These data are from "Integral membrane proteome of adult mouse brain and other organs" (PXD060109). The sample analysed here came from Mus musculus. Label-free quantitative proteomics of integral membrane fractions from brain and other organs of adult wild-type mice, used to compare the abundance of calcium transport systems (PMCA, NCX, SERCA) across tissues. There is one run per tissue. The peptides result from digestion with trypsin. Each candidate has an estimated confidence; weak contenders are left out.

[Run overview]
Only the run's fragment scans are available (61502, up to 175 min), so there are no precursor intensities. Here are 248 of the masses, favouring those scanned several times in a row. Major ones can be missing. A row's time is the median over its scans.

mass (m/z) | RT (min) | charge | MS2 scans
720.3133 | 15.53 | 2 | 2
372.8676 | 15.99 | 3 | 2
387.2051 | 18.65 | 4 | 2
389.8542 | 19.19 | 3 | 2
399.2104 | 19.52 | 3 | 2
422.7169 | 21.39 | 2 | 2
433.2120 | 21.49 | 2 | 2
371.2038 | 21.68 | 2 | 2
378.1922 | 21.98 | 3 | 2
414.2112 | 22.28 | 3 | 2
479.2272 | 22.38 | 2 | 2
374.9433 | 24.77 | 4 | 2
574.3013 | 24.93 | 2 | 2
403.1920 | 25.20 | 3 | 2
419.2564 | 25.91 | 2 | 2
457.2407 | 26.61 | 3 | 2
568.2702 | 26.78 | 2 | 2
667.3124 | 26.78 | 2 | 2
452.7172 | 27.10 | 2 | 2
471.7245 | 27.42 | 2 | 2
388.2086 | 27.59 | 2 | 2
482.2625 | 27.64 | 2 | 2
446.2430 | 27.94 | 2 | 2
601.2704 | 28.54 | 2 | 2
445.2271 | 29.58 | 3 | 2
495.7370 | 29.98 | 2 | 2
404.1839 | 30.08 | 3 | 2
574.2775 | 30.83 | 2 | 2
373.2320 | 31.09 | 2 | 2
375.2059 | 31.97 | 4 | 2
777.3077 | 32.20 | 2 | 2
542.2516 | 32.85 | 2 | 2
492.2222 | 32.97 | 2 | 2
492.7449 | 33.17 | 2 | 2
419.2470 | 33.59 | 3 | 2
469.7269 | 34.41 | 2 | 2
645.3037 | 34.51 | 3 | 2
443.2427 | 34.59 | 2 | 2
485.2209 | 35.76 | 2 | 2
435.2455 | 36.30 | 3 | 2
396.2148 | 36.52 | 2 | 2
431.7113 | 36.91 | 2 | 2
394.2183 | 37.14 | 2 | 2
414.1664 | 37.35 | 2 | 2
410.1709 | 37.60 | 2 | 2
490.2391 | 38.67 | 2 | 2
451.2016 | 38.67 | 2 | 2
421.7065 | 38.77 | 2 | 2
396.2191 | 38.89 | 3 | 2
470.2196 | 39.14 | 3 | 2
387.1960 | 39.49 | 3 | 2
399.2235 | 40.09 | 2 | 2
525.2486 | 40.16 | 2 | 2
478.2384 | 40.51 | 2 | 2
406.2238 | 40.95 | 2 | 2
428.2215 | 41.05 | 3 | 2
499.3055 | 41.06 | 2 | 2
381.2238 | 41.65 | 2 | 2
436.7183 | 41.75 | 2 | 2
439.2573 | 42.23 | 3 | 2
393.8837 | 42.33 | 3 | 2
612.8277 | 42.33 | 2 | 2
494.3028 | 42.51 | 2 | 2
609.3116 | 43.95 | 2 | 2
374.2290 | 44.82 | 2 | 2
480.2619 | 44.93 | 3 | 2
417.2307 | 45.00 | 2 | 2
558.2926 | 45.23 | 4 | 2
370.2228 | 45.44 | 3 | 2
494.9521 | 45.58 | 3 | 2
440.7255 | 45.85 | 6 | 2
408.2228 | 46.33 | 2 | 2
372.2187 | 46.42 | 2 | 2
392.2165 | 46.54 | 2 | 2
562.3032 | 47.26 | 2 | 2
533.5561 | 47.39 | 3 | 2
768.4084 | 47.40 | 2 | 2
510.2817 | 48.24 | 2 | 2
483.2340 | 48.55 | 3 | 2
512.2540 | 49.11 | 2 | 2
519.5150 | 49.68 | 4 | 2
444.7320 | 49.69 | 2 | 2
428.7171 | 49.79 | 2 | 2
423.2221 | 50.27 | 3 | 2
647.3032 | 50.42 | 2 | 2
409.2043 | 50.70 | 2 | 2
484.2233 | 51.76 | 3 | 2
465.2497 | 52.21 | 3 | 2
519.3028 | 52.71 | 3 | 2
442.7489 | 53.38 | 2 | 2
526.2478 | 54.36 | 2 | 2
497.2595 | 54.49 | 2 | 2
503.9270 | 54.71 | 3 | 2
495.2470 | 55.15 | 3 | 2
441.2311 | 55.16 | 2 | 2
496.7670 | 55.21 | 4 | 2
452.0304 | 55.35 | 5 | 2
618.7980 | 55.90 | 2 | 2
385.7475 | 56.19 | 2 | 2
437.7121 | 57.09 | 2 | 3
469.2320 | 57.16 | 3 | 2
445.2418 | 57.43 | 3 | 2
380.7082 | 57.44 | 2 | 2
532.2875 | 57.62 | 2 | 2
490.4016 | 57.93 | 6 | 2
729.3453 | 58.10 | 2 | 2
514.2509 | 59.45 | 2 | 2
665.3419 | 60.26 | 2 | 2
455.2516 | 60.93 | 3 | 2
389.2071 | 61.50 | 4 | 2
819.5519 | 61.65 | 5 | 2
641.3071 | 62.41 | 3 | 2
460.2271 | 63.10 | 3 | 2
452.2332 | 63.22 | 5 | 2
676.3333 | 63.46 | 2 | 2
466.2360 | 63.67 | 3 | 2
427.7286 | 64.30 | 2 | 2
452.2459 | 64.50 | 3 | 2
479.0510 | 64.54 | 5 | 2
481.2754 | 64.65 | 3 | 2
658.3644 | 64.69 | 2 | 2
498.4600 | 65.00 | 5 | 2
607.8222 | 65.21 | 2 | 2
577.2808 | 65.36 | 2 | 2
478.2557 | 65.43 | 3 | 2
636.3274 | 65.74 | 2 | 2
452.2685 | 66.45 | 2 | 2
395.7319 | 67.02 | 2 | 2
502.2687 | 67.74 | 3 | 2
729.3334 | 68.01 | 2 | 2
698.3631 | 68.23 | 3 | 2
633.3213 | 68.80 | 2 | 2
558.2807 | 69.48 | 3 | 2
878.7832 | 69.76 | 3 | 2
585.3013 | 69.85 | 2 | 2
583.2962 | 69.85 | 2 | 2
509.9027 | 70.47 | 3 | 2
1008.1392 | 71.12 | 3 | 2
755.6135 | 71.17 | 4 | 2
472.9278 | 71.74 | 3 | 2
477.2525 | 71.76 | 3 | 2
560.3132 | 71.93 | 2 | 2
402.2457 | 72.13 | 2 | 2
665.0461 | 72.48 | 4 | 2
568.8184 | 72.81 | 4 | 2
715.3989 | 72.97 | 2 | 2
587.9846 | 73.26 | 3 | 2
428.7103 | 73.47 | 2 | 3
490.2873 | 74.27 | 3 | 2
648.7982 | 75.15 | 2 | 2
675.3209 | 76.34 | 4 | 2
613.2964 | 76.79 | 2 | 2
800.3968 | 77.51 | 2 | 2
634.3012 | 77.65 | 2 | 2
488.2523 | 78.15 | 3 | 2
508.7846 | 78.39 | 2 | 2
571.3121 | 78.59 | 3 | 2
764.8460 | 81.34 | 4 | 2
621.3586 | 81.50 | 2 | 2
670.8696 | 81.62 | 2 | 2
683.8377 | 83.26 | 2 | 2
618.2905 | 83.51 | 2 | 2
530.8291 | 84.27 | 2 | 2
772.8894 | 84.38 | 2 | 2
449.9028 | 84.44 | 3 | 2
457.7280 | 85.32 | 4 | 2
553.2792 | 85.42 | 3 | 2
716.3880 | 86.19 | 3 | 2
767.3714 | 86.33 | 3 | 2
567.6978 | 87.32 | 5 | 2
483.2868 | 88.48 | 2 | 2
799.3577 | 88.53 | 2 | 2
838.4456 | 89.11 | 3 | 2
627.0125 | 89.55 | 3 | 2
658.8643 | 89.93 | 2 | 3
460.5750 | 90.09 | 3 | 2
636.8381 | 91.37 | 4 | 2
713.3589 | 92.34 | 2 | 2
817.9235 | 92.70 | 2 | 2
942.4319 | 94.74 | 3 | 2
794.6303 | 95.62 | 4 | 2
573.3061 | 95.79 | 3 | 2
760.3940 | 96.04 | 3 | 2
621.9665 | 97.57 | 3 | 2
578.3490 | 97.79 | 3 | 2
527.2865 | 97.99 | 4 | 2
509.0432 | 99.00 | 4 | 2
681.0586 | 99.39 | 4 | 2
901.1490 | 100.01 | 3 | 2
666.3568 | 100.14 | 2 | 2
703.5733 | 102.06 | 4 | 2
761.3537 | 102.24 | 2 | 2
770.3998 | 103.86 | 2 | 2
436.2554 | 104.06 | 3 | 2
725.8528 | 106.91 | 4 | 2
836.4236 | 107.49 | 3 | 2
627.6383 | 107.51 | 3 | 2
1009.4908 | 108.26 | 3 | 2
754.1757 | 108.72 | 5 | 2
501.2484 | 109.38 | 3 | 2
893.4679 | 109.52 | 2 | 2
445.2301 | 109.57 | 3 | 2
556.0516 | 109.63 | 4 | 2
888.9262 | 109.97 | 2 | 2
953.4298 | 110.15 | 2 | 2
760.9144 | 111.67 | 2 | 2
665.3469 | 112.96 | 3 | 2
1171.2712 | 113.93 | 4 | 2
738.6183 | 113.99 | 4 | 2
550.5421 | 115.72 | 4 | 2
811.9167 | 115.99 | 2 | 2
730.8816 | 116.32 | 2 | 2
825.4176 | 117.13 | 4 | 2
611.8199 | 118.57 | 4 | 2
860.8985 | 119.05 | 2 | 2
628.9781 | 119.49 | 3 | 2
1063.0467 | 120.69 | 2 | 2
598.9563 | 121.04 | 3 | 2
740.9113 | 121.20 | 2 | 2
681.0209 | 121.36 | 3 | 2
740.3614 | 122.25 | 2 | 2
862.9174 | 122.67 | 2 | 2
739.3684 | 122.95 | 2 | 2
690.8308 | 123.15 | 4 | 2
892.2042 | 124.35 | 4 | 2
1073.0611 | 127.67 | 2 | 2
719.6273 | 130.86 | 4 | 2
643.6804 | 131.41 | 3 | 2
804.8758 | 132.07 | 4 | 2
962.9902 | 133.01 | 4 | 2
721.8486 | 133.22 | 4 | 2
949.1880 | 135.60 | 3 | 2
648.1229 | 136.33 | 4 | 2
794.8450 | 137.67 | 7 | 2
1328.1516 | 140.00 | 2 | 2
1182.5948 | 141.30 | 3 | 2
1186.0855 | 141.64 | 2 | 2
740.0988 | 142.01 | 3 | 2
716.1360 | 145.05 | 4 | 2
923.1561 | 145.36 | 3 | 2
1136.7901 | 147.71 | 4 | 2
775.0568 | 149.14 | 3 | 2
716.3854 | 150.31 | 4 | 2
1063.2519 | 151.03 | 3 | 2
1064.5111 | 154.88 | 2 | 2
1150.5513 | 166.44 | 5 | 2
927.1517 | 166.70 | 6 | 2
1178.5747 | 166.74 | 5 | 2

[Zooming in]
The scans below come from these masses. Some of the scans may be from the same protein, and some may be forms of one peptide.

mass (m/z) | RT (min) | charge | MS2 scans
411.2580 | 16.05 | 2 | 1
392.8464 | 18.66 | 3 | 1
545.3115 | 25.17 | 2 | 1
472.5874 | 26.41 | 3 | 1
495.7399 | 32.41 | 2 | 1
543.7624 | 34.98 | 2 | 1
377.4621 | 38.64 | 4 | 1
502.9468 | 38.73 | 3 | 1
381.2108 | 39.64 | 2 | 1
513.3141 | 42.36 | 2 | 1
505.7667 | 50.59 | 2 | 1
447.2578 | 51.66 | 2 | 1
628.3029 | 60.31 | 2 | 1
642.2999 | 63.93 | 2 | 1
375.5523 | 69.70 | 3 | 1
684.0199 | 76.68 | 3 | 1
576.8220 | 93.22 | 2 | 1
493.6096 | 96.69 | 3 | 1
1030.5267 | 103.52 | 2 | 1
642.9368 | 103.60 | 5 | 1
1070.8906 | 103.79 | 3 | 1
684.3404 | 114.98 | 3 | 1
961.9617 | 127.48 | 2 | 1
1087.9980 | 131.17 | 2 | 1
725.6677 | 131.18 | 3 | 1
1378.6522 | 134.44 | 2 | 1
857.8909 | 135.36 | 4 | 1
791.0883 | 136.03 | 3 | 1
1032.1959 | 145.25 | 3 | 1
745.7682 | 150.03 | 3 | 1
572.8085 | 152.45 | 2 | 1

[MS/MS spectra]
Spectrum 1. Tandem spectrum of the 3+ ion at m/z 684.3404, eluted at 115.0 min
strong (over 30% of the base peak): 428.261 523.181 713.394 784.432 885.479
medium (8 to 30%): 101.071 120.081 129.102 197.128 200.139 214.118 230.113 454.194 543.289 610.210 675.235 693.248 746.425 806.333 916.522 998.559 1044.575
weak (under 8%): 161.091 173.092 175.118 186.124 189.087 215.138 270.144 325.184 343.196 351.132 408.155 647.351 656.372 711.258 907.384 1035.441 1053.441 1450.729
Candidate: KAC(+47.98)GDSTLTQITAGLDPVGR
Posterior probability: 0.90
Next best: n/a
From: Guanine nucleotide-binding protein G(I)/G(S)/G(T) subunit beta-2 (Gnb2, P62880)
Fragment annotation:
immonium Q	101.071
int ST-CO	161.091
int TA	173.092
y1	175.118
int ST	189.087
int PV	197.128
b2	200.139
int TL	215.138
int TQ	230.113
int LTQ-H2O	325.184
int LTQ	343.196
b3	351.132
b4	408.155
y4	428.261
b9-H2O++	454.194
b5	523.181
y5	543.289
b6	610.210
y6	656.372
b7-H2O	693.248
b7	711.258
y7	713.394
y8	784.432
b8-H2O	806.333
y9	885.479
b9-H2O	907.384
y10	998.559
b10-H2O	1035.441
b10	1053.441

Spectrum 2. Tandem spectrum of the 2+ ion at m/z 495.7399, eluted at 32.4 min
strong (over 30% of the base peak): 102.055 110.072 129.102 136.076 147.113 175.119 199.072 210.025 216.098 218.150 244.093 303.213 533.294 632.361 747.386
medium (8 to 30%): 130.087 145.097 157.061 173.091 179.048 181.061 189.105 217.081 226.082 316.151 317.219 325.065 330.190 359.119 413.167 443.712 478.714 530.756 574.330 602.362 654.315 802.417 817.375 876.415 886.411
Candidate: NEDVSEVAK
Posterior probability: 0.99
Next best: n/a
From: Sodium-dependent serotonin transporter (Slc6a4, Q60857)
Fragment annotation:
immonium E	102.055
y1-H2O	129.102
y1-NH3	130.087
y1	147.113
int SE-H2O	199.072
a2	216.098
int SE	217.081
y2	218.150
b2-H2O	226.082
b2	244.093
int VSE	316.151
y3	317.219
b3	359.119
y5	533.294
y6	632.361
y7	747.386

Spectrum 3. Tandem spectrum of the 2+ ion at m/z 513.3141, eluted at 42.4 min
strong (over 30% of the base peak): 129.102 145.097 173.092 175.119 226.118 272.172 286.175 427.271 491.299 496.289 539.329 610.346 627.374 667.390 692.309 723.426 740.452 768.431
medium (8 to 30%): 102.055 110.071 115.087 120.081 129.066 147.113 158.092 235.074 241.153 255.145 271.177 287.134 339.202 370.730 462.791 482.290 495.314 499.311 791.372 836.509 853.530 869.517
Candidate: TALLQARPR
Posterior probability: 0.99
Next best: n/a
From: Sideroflexin-5 (Sfxn5, Q925N0)
Fragment annotation:
a2	145.097
y1-NH3	158.092
b2	173.092
y1	175.119
y2-NH3	255.145
y2	272.172
b3	286.175
y6++	370.730
y7++	427.271
y8++	462.791
y4-NH3	482.290
y4	499.311
y5-NH3	610.346
y5	627.374
y6-NH3	723.426
y6	740.452
y7-NH3	836.509
y7	853.530

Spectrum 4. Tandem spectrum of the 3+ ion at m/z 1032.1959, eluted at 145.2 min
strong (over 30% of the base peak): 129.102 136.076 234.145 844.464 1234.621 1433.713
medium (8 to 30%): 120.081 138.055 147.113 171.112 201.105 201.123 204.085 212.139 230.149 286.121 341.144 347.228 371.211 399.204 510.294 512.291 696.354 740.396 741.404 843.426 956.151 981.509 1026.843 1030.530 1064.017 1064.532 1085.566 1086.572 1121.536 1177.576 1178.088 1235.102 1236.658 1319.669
Candidate: KTPMGIILDALEQQEDNINKFADYISK
Posterior probability: 0.90
Next best: n/a
From: PRA1 family protein 3 (Arl6ip5, Q8R5J9)
Fragment annotation:
immonium F	120.081
y1-H2O	129.102
immonium Y	136.076
y1	147.113
b2-H2O	212.139
b2	230.149
y2	234.145
int PMG	286.121
y3	347.228
int PMGI	399.204
y4	510.294
int PMGII	512.291
y6	696.354
y7	843.426
y9	1085.566
y9 13C	1086.572
y20++	1177.576
y20++ 13C	1178.088

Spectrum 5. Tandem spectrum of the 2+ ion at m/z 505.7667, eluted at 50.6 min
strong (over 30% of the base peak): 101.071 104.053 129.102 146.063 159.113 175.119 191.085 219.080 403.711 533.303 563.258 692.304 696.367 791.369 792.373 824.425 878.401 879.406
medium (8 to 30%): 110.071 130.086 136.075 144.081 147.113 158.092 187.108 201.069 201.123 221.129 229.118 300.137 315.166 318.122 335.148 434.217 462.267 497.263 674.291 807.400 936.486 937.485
Candidate: SVQYASLSR
Posterior probability: 0.99
Next best: n/a
From: Protein ELFN1 (Elfn1, Q8C8T7)
Fragment annotation:
immonium Q	101.071
immonium Y	136.075
y1-NH3	158.092
a2	159.113
y1	175.119
b2	187.108
b3	315.166
y7-H2O++	403.711
y4	462.267
y5	533.303
y6	696.367
y7-NH3	807.400
y7	824.425

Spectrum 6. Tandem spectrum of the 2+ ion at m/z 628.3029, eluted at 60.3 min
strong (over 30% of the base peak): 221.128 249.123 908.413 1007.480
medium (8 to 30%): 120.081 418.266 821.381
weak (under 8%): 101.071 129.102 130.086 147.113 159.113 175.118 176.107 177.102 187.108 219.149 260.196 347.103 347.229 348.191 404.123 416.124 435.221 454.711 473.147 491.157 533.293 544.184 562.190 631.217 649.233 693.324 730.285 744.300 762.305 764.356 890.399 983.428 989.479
Candidate: TFVSGAC(+57.02)DASIK
Posterior probability: 0.99
Next best: n/a
From: Guanine nucleotide-binding protein G(I)/G(S)/G(T) subunit beta-2 (Gnb2, P62880)
Fragment annotation:
immonium F	120.081
y1-H2O	129.102
y1-NH3	130.086
y1	147.113
int VS-CO	159.113
int VS	187.108
a2	221.128
b2	249.123
y2	260.196
int AC(+57.02)D	347.103
y3	347.229
b3	348.191
int GAC(+57.02)D	404.123
y4	418.266
b4	435.221
y9++	454.711
y5	533.293
y6	693.324
y7	764.356
y8	821.381
y9-H2O	890.399
y9	908.413
y10-H2O	989.479
y10	1007.480

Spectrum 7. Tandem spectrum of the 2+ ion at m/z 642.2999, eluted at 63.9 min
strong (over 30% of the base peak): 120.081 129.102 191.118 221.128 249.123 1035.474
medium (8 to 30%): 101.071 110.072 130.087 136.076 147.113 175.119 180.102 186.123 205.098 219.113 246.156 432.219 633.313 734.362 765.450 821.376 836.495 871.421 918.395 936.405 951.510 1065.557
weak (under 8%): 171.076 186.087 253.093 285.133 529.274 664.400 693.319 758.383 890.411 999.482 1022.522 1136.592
Candidate: TFVS(+27.99)GAC(+57.02)DASIK
Posterior probability: 0.40
Next best: n/a
From: Guanine nucleotide-binding protein G(I)/G(S)/G(T) subunit beta-2 (Gnb2, P62880), if the peptide is right
Fragment annotation:
immonium F	120.081
y1-H2O	129.102
y1-NH3	130.087
y1	147.113
a2	221.128
b2	249.123
y6	693.319
y8	821.376
y9-H2O	918.395
y9	936.405
y10	1035.474

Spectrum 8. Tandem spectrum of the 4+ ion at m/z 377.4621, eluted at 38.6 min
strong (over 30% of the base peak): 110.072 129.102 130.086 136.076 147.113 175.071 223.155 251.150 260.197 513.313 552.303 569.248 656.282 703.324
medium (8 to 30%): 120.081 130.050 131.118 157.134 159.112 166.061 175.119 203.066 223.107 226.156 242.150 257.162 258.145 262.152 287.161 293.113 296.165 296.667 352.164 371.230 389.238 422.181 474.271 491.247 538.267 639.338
Candidate: IKQAILHPDTNEK
Posterior probability: 0.90
Next best: n/a
From: Sideroflexin-5 (Sfxn5, Q925N0)
Fragment annotation:
immonium H	110.072
y1-H2O	129.102
y1-NH3	130.086
y1	147.113
y2-H2O	258.145
y6++	352.164
y4	491.247
y6	703.324

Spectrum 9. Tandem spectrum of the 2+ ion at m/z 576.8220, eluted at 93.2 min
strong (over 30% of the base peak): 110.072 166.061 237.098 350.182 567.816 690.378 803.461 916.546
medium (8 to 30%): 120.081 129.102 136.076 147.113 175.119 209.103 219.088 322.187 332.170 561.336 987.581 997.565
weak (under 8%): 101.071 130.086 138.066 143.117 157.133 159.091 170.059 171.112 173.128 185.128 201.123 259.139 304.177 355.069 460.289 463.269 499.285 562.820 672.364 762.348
Candidate: (+27.99)-HALLETALTR
Posterior probability: 0.90
Next best: n/a
From: Sideroflexin-5 (Sfxn5, Q925N0)
Fragment annotation:
immonium H	110.072
a1	138.066
int AL-CO	157.133
b1	166.061
y1	175.119
int AL	185.128
a2	209.103
b2-H2O	219.088
b2	237.098
y2-NH3	259.139
a3	322.187
b3-H2O	332.170
b3	350.182
y4	460.289
b4	463.269
y5	561.336
precursor-H2O++	567.816
y6-H2O	672.364
y6	690.378
y7	803.461
y8	916.546
y9	987.581

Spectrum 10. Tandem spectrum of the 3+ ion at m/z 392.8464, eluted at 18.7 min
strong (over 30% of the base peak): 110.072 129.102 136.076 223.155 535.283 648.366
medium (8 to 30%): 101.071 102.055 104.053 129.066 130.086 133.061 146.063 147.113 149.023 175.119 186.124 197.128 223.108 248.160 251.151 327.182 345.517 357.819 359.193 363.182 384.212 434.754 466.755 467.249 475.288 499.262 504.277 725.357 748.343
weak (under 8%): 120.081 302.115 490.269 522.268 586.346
Candidate: NSSYPETGHGK
Posterior probability: 0.90
Next best: n/a
From: Cyclin-dependent kinase 17 (Cdk17, Q8K0D0)
Fragment annotation:
immonium E	102.055
immonium H	110.072
y1-H2O	129.102
y1-NH3	130.086
immonium Y	136.076
y1	147.113
y2-H2O	186.124
y7++	363.182
y5	499.262
y7	725.357

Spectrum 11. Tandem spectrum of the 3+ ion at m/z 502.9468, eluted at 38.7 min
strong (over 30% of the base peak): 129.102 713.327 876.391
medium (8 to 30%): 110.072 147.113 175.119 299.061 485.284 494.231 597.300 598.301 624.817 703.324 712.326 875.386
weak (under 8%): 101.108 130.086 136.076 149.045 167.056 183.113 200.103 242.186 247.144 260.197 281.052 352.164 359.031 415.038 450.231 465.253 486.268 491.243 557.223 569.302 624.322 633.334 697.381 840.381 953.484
The same neutral mass as scan 8, at another charge and at about the same time. The peaks in common include that scan's y1, y4, y6 and y6++.
Candidate: IKQAILHPDTNEK
Posterior probability: 0.99
Next best: n/a
From: Sideroflexin-5 (Sfxn5, Q925N0)
Fragment annotation:
immonium K	101.108
immonium H	110.072
y1-H2O	129.102
y1-NH3	130.086
y1	147.113
b2	242.186
y6++	352.164
y12+++	465.253
y4	491.243
int PDTNE	557.223
y10++	569.302
y11-H2O++	624.322
y11-NH3++	624.817
y11++	633.334
y12++	697.381
y6	703.324
y7	840.381
y8	953.484
Likely co-fragmented peptide: KYDFTSSR/2 at m/z 502.25, with y1 175.119, y4 450.231, y5 597.300, y6 712.326, y7 875.386

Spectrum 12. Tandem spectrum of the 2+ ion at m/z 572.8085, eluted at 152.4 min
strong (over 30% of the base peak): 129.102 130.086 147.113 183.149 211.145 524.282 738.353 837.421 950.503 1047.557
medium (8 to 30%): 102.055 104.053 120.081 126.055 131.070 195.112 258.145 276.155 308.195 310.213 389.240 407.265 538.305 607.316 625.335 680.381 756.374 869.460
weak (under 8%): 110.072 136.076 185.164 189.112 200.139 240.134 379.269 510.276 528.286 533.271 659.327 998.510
Candidate: PPIVMSMLEK
Posterior probability: 0.99
Next best: n/a
From: Sideroflexin-5 (Sfxn5, Q925N0)
Fragment annotation:
immonium E	102.055
immonium M	104.053
y1-H2O	129.102
y1-NH3	130.086
y1	147.113
int PI-CO	183.149
b2	195.112
int PI	211.145
y2-H2O	258.145
y2	276.155
b3	308.195
int PIV	310.213
a4	379.269
y3	389.240
b4	407.265
y9++	524.282
int PIVMS	528.286
b5	538.305
y5	607.316
b6	625.335
int PIVMSM	659.327
y6	738.353
b7	756.374
y7	837.421
b8	869.460
y8	950.503
b9	998.510
y9	1047.557

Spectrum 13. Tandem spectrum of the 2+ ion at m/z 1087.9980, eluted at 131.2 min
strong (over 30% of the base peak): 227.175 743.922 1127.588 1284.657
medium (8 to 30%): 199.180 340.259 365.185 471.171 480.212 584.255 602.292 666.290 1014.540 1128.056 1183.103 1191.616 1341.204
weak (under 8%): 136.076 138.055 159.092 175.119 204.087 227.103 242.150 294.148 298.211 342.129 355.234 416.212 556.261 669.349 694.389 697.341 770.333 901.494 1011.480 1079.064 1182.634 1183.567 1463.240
Candidate: LLLAGYDDFNC(+57.02)NIWDAM(+15.99)K
Posterior probability: 0.90
Next best: n/a
From: Guanine nucleotide-binding protein G(I)/G(S)/G(T) subunit beta-2 (Gnb2, P62880)
Fragment annotation:
immonium Y	136.076
immonium W	159.092
a2	199.180
b2	227.175
int LAG	242.150
y2	294.148
int LLA	298.211
b3	340.259
int LLAG	355.234
y3	365.185
y4-CH4SO	416.212
y4	480.212
y5-CH4SO	602.292
y5	666.290

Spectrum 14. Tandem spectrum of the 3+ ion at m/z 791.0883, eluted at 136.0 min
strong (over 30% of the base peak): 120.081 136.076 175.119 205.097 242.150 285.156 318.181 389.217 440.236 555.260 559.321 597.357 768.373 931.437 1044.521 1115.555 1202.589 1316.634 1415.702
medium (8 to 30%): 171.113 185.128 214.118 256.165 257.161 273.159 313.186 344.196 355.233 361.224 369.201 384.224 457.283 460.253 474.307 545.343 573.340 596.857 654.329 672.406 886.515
Candidate: FGLALAVAGGVVNSALYNVDAGHR
Posterior probability: 0.99
Next best: n/a
From: Prohibitin 1 (Phb1, P67778)
Fragment annotation:
immonium F	120.081
immonium Y	136.076
int GL	171.113
y1	175.119
int LA	185.128
b2	205.097
int VN	214.118
int GLA	242.150
int ALA	256.165
int VAGG	285.156
int VVN	313.186
b3	318.181
int GLAL	355.233
a4	361.224
y3	369.201
b4	389.217
y4	440.236
a6	545.343
y5	555.260
b6	573.340
y6	654.329
b7	672.406
y7	768.373
y8	931.437
y9	1044.521
y10	1115.555
y11	1202.589
y12	1316.634
y13	1415.702

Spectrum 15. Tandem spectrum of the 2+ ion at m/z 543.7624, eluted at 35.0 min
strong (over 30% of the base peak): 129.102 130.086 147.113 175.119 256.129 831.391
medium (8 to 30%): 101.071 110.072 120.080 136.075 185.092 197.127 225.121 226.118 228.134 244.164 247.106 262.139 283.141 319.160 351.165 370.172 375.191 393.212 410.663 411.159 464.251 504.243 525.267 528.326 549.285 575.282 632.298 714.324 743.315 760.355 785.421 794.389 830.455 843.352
Candidate: (+27.99)-QVAQQEAER
Posterior probability: 0.85
Next best: n/a
From: Prohibitin 1 (Phb1, P67778)
Fragment annotation:
immonium Q	101.071
y1	175.119
a2	228.134
b2	256.129
y4	504.243
y5	632.298
y6	760.355
y7	831.391

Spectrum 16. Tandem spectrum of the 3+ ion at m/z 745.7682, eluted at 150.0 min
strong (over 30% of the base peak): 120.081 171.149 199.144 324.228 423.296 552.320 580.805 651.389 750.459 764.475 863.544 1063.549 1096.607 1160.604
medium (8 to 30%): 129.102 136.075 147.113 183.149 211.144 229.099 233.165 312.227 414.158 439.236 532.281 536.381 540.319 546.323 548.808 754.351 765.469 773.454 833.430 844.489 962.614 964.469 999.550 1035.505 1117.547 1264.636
Candidate: VVLPMPILVLPPIVM(+15.99)SMLEK
Posterior probability: 0.55
Next best: VVLPMPILVLPPIVMSM(+15.99)LEK (0.40)
From: Sideroflexin-5 (Sfxn5, Q925N0)
Fragment annotation (first sequence):
y1-H2O	129.102
y1	147.113
a2	171.149
int LP-CO	183.149
b2	199.144
int LP	211.144
int PM	229.099
b3	312.227
int PIL	324.228
int PILV	423.296
int LPMP	439.236
y9++	532.281
int PILVL	536.381
b5	540.319
y10-CH4SO++	548.808
int PMPIL	552.320
y10++	580.805
int PMPILV	651.389
b7	750.459
y6	754.351
b8	863.544
b9	962.614
y9-CH4SO	999.550
y9	1063.549
y10-CH4SO	1096.607
y10	1160.604

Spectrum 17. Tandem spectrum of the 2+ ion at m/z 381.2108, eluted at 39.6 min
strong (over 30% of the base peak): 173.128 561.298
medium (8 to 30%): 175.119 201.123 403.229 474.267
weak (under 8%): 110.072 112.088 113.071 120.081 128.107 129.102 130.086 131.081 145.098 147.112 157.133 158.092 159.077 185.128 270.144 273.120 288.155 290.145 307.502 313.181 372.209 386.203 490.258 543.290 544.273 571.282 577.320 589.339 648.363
Candidate: unidentified

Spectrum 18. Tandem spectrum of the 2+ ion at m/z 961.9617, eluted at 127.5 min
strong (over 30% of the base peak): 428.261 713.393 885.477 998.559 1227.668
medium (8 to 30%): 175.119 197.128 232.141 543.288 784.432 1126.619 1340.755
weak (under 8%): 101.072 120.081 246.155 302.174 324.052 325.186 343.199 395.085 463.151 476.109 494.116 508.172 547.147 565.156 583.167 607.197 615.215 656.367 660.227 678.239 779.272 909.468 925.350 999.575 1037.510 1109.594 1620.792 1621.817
Relative to scan 1, the neutral mass is about 128.09 Da lighter. Shared peaks include scan 1's y1, y4, y5, y6, y7, y8, y9 and y10. Shifted by that mass: that scan's b5 to 395.085 (b4 here), b7 to 583.167 (b6 here), b10 to 925.350 (b9 here).
Candidate: AC(+47.98)GDSTLTQITAGLDPVGR
Posterior probability: 0.85
Next best: n/a
From: Guanine nucleotide-binding protein G(I)/G(S)/G(T) subunit beta-2 (Gnb2, P62880)
Fragment annotation:
immonium Q	101.072
y1	175.119
int PV	197.128
y2	232.141
int C(+47.98)GD	324.052
int LTQ-H2O	325.186
int LTQ	343.199
b4	395.085
y4	428.261
y5	543.288
b6-H2O	565.156
b6	583.167
y6	656.367
b7-H2O	678.239
y7	713.393
y8	784.432
y9	885.477
b9	925.350
y10	998.559
y11-NH3	1109.594
y11	1126.619
y12	1227.668
y13	1340.755

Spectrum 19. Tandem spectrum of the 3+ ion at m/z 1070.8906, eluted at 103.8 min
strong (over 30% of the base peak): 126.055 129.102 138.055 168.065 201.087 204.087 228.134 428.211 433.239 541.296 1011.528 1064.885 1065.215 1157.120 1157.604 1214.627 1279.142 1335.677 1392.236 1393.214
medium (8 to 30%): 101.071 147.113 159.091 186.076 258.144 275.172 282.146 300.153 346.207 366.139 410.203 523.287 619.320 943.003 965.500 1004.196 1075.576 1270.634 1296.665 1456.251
Candidate: EAVQLLEDYKHGTLRPGVTNEQLWSAQK
Posterior probability: 0.99
Next best: n/a
From: Sideroflexin-5 (Sfxn5, Q925N0)
Fragment annotation:
immonium Q	101.071
y1-H2O	129.102
y1	147.113
immonium W	159.091
b2	201.087
int VQ	228.134
y2-NH3	258.144
y2	275.172
b3-H2O	282.146
b3	300.153
y3	346.207
b4-H2O	410.203
b4	428.211
y4	433.239
b5-H2O	523.287
b5	541.296
y5	619.320
y17++	943.003
y26+++	1004.196
y18++	1011.528
precursor-H2O+++	1064.885
precursor-NH3+++	1065.215
y19++	1075.576
y20++	1157.120
y21++	1214.627
y22-NH3++	1270.634
y22++	1279.142
b23++	1296.665
y23++	1335.677
y24++	1392.236
y25++	1456.251

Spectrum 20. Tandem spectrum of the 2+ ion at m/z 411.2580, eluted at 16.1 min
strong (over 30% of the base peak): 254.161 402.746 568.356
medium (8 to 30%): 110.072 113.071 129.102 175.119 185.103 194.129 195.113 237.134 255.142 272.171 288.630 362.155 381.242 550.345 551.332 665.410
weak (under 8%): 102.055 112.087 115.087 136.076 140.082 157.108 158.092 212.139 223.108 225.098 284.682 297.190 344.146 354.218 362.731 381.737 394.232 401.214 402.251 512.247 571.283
Candidate: RPPAKPR
Posterior probability: 0.90
Next best: n/a
From: Neuronal tyrosine-phosphorylated phosphoinositide-3-kinase adapter 1 (Nyap1, Q6PFX7)
Fragment annotation:
immonium R-NH3	112.087
y1-H2O	157.108
y1-NH3	158.092
y1	175.119
int PP	195.113
b2-NH3	237.134
b2	254.161
y2-NH3	255.142
y2	272.171
y5++	284.682
int PAK	297.190
precursor-H2O++	402.251
precursor-NH3++	402.746
b5	550.345
y5-NH3	551.332
y5	568.356
y6	665.410

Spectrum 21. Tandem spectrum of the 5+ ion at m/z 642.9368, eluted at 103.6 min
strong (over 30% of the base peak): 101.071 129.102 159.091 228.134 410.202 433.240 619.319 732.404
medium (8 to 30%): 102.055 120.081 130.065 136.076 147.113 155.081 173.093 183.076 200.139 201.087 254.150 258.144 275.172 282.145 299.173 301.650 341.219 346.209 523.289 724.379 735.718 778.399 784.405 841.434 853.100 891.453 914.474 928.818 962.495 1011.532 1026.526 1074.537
The same neutral mass as scan 19, at another charge and at about the same time. Shared peaks include scan 19's b2, y1, y2, y3, y4, y5 and y18++.
Candidate: EAVQLLEDYKHGTLRPGVTNEQLWSAQK
Posterior probability: 0.90
Next best: n/a
From: Sideroflexin-5 (Sfxn5, Q925N0)
Fragment annotation:
immonium Q	101.071
a1	102.055
y1-H2O	129.102
immonium Y	136.076
y1	147.113
int PG	155.081
immonium W	159.091
a2	173.093
b2-H2O	183.076
int VQ-CO	200.139
b2	201.087
int VQ	228.134
int PGV	254.150
y2-NH3	258.144
y2	275.172
b3-H2O	282.145
int AVQ	299.173
y5-NH3++	301.650
int VQL	341.219
y3	346.209
b4-H2O	410.202
y4	433.240
b5-H2O	523.289
y5	619.319
y6	732.404
b21+++	784.405
y22+++	853.100
y18++	1011.532

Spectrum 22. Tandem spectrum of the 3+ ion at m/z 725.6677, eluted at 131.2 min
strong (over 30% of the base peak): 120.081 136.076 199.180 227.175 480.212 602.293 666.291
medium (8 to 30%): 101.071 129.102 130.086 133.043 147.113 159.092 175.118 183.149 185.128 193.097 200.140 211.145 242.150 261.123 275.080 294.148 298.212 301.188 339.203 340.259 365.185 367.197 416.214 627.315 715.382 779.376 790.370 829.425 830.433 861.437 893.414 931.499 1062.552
Same neutral mass as scan 13, at another charge and at about the same time. Shared peaks include scan 13's b2, b3, y2, y3, y4 and y5.
Candidate: LLLAGYDDFNC(+57.02)NIWDAM(+15.99)K
Posterior probability: 0.99
Next best: n/a
From: Guanine nucleotide-binding protein G(I)/G(S)/G(T) subunit beta-2 (Gnb2, P62880)
Fragment annotation:
immonium F	120.081
y1-H2O	129.102
y1-NH3	130.086
immonium C(cam)	133.043
immonium Y	136.076
y1	147.113
immonium W	159.092
int LA	185.128
a2	199.180
b2	227.175
int LAG	242.150
int NC(+57.02)	275.080
y2	294.148
int LLA	298.212
y3-CH4SO	301.188
b3	340.259
y3	365.185
y4-CH4SO	416.214
y4	480.212
y5-CH4SO	602.293
y5	666.291
y6-CH4SO	715.382
y6	779.376
y7-CH4SO	829.425
b8	861.437
y7	893.414

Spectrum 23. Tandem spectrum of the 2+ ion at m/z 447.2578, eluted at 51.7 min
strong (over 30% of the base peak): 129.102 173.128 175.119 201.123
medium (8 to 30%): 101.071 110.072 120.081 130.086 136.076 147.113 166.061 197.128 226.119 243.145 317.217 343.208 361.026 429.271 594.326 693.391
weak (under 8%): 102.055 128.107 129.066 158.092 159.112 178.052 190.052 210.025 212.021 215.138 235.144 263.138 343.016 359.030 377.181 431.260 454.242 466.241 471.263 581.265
Candidate: TVVYNKGL
Posterior probability: 0.99
Next best: n/a
From: Sideroflexin-5 (Sfxn5, Q925N0)
Fragment annotation:
immonium Y	136.076
a2	173.128
b2	201.123
y3	317.217
int VYN	377.181
y4	431.260
y5	594.326
y6	693.391

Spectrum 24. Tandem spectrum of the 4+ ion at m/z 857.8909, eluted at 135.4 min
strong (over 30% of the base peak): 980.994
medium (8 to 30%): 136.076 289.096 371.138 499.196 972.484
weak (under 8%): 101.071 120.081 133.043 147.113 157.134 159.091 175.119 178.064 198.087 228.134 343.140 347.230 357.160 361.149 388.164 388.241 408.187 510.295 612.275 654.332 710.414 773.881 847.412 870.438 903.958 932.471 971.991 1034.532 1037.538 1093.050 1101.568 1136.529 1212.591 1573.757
Candidate: SSWVMTC(+57.02)AYAPSGNFVAC(+57.02)GGLDNIC(+57.02)SIYSLK
Posterior probability: 0.90
Next best: n/a
From: Guanine nucleotide-binding protein G(I)/G(S)/G(T) subunit beta-2 (Gnb2, P62880)
Fragment annotation:
immonium F	120.081
immonium C(cam)	133.043
immonium Y	136.076
y1	147.113
immonium W	159.091
b3-H2O	343.140
y3	347.230
b3	361.149
y4	510.295
y11-H2O++	654.332
y6	710.414
y7	870.438
y21++	1136.529
y10	1212.591

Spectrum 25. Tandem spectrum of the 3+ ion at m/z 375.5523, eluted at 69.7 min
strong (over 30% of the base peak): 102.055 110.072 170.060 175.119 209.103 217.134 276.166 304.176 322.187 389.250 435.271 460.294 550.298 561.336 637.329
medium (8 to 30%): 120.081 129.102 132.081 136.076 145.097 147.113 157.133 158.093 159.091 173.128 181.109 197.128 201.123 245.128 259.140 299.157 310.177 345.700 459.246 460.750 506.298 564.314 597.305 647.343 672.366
Compared with scan 9, this peptide measures about 27.99 Da lighter. The peaks in common include that scan's y1 and y5. Moved by the same mass: scan 9's b2 to 209.103, b3 to 322.187, b4 to 435.271.
Candidate: HALLETALTR
Posterior probability: 0.99
Next best: n/a
From: Sideroflexin-5 (Sfxn5, Q925N0)
Fragment annotation:
immonium E	102.055
immonium H	110.072
y1-NH3	158.093
y1	175.119
a2	181.109
b2	209.103
y2-NH3	259.140
y2	276.166
b3-H2O	304.176
b3	322.187
y3	389.250
b4	435.271
y5	561.336
b5	564.314
y6-H2O	672.366

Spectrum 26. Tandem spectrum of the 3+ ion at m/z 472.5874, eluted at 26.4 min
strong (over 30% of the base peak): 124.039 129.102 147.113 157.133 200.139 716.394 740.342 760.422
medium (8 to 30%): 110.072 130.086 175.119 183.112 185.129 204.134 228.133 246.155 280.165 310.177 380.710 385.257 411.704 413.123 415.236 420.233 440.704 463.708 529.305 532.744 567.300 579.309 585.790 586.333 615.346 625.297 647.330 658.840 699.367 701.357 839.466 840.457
Candidate: VKEETHITTTTR
Posterior probability: 0.55
Next best: n/a
From: 480-kDa ankyrinG (Ank3, W6PPR4), if the peptide is right
Fragment annotation:
immonium H	110.072
y1	175.119
y7++	415.236
y5	579.309
y10-H2O++	585.790
y11++	658.840

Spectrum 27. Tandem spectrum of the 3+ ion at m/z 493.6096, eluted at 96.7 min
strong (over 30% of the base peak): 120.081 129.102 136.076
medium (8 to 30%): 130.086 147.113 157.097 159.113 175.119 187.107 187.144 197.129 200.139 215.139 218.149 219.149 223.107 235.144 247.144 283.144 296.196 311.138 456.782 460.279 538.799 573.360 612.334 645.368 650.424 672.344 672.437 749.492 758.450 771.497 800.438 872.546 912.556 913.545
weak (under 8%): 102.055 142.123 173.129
Candidate: GVVFYLKPNWQK
Posterior probability: 0.99
Next best: n/a
From: Sodium-dependent serotonin transporter (Slc6a4, Q60857)
Fragment annotation:
immonium F	120.081
a2	129.102
y1-NH3	130.086
immonium Y	136.076
y1	147.113
b2	157.097
int VF-CO	219.149
int VF	247.144
int FY-CO	283.144
int FY	311.138
y8++	538.799
y9++	612.334
y5	672.344
y6	800.438

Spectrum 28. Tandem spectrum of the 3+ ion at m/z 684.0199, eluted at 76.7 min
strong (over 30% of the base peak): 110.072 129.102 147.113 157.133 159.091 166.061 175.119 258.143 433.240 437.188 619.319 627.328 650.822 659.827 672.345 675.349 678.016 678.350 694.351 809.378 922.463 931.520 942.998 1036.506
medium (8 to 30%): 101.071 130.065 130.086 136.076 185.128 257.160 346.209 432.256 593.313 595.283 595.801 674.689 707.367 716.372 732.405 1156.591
Candidate: (+27.99)-HGTLRPGVTNEQLWSAQK
Posterior probability: 0.35
Next best: n/a
From: Sideroflexin-5 (Sfxn5, Q925N0), if the peptide is right
Fragment annotation:
immonium Q	101.071
immonium H	110.072
y1-H2O	129.102
y1-NH3	130.086
y1	147.113
immonium W	159.091
b1	166.061
y2-H2O	257.160
y2-NH3	258.143
y3	346.209
y4	433.240
b5	593.313
b11++	595.801
y5	619.319
b12-H2O++	650.822
b12++	659.827
precursor-H2O+++	678.016
precursor-NH3+++	678.350
b13-H2O++	707.367
b13++	716.372
y6	732.405
y17++	942.998

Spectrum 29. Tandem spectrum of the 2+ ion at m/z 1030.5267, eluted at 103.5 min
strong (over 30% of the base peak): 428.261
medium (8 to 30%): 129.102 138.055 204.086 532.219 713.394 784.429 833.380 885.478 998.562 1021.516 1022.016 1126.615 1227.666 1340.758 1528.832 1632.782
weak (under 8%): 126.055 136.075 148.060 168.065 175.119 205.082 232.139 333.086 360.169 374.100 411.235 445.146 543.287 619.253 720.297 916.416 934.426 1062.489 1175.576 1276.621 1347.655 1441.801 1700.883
Against scan 1, the neutral mass is about 9.04 Da heavier. The peaks in common include that scan's y1, y4, y5, y7, y8, y9 and y10. Moved by the same mass: scan 1's b3 to 360.169, b5 to 532.219, b6 to 619.253, b7 to 720.297, b10 to 1062.489.
Candidate: KAC(+57.02)GDSTLTQITAGLDPVGR
Posterior probability: 0.99
Next best: n/a
From: Guanine nucleotide-binding protein G(I)/G(S)/G(T) subunit beta-2 (Gnb2, P62880)
Fragment annotation:
y1	175.119
y2	232.139
int C(+57.02)GD	333.086
b3	360.169
y4-NH3	411.235
y4	428.261
b5	532.219
y5	543.287
b6	619.253
y7	713.394
b7	720.297
y8	784.429
b8	833.380
y9	885.478
b9-H2O	916.416
b9	934.426
y10	998.562
precursor-H2O++	1021.516
precursor-NH3++	1022.016
b10	1062.489
y11	1126.615
b11	1175.576
y12	1227.666
b12	1276.621
y13	1340.758
b13	1347.655
y14	1441.801
y15	1528.832
b16	1632.782
y17	1700.883

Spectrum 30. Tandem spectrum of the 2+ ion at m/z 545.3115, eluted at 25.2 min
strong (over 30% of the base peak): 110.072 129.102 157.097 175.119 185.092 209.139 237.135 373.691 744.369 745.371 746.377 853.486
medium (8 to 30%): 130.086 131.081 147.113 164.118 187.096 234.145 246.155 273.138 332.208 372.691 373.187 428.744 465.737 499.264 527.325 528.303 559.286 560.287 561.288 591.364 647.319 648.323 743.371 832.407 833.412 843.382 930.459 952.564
Candidate: HVLQIHQSK
Posterior probability: 0.99
Next best: n/a
From: Sodium-dependent serotonin transporter (Slc6a4, Q60857)
Fragment annotation:
immonium H	110.072
y1-H2O	129.102
y1-NH3	130.086
y1	147.113
a2	209.139
y2	234.145
b2	237.135
b3-H2O	332.208
b7++	428.744
y4	499.264
b5	591.364
y7	853.486
y8	952.564

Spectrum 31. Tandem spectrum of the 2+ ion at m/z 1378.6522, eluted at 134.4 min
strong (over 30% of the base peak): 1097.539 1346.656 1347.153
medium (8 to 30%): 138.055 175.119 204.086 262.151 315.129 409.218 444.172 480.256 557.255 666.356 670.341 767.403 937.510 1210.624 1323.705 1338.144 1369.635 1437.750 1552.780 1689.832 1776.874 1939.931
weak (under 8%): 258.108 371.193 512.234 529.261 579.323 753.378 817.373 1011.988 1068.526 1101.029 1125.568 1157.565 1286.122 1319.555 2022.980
Candidate: ADQELLM(+15.99)YSHDNIIC(+57.02)GITSVAFSR
Posterior probability: 0.99
Next best: n/a
From: Guanine nucleotide-binding protein G(I)/G(S)/G(T) subunit beta-2 (Gnb2, P62880)
Fragment annotation:
y1	175.119
int QE	258.108
y2	262.151
b3	315.129
int QEL	371.193
y3	409.218
b4	444.172
y4	480.256
a5	529.261
b5	557.255
y5	579.323
y6	666.356
b6	670.341
b7-CH4SO	753.378
y7	767.403
b7	817.373
y9	937.510
y10	1097.539
y11	1210.624
b11	1319.555
y12	1323.705
precursor-CH4SO++	1346.656
precursor-CH4SO++ 13C	1347.153
y13	1437.750
y14	1552.780
y15	1689.832
y16	1776.874
y17	1939.931
y18-CH4SO	2022.980

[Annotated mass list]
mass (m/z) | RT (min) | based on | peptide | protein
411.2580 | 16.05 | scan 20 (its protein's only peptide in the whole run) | RPPAKPR | Nyap1 (rests on one peptide)
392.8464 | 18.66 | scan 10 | NSSYPETGHGK | Cdk17
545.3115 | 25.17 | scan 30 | HVLQIHQSK | Slc6a4
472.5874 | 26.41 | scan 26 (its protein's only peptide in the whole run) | VKEETHITTTTR (uncertain) | Ank3, if the peptide is right (rests on one peptide)
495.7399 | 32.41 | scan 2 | NEDVSEVAK | Slc6a4
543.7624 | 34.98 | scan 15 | (+27.99)-QVAQQEAER | Phb1
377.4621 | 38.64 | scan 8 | IKQAILHPDTNEK | Sfxn5
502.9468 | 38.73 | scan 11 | IKQAILHPDTNEK | Sfxn5
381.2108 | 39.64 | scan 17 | unlabelled | -
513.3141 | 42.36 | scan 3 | TALLQARPR | Sfxn5
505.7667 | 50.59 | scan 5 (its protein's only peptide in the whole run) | SVQYASLSR | Elfn1 (rests on one peptide)
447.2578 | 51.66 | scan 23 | TVVYNKGL | Sfxn5
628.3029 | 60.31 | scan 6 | TFVSGAC(+57.02)DASIK | Gnb2
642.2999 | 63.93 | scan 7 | TFVS(+27.99)GAC(+57.02)DASIK (only a guess) | Gnb2, if the peptide is right
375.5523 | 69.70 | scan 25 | HALLETALTR | Sfxn5
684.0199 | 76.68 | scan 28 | (+27.99)-HGTLRPGVTNEQLWSAQK (only a guess) | Sfxn5, if the peptide is right
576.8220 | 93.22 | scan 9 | (+27.99)-HALLETALTR | Sfxn5
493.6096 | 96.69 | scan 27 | GVVFYLKPNWQK | Slc6a4
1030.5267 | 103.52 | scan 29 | KAC(+57.02)GDSTLTQITAGLDPVGR | Gnb2
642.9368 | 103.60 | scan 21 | EAVQLLEDYKHGTLRPGVTNEQLWSAQK | Sfxn5
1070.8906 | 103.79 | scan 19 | EAVQLLEDYKHGTLRPGVTNEQLWSAQK | Sfxn5
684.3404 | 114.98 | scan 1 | KAC(+47.98)GDSTLTQITAGLDPVGR | Gnb2
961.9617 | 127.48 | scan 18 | AC(+47.98)GDSTLTQITAGLDPVGR | Gnb2
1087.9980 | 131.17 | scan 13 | LLLAGYDDFNC(+57.02)NIWDAM(+15.99)K | Gnb2
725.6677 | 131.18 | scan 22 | LLLAGYDDFNC(+57.02)NIWDAM(+15.99)K | Gnb2
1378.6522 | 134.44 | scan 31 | ADQELLM(+15.99)YSHDNIIC(+57.02)GITSVAFSR | Gnb2
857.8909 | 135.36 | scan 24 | SSWVMTC(+57.02)AYAPSGNFVAC(+57.02)GGLDNIC(+57.02)SIYSLK | Gnb2
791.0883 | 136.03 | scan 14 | FGLALAVAGGVVNSALYNVDAGHR | Phb1
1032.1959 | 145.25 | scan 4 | KTPMGIILDALEQQEDNINKFADYISK | Arl6ip5
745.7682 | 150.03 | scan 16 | VVLPMPILVLPPIVM(+15.99)SMLEK (site uncertain) | Sfxn5
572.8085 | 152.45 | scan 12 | PPIVMSMLEK | Sfxn5

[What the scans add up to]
- Scans 1, 6, 13, 18, 22, 24, 29 and 31: 6 peptides of Guanine nucleotide-binding protein G(I)/G(S)/G(T) subunit beta-2 (Gnb2, P62880). These scans cover residues 23-42, 97-127, 198-209, 257-280 and 284-301 of its 340 residues. Scan 7 may belong here too.
- Scans 2, 27 and 30: 3 peptides of Sodium-dependent serotonin transporter (Slc6a4, Q60857). These scans cover residues 235-243, 308-319 and 391-399 of its 630 residues.
- Scans 3, 8, 9, 11, 12, 16, 19, 21, 23 and 25: 7 peptides of Sideroflexin-5 (Sfxn5, Q925N0). These scans cover residues 64-104, 249-287 and 335-342 of its 342 residues. Scan 28 may belong here too.
- Scans 14 and 15: 2 peptides of Prohibitin 1 (Phb1, P67778). These scans cover residues 12-35 and 187-195 of its 272 residues.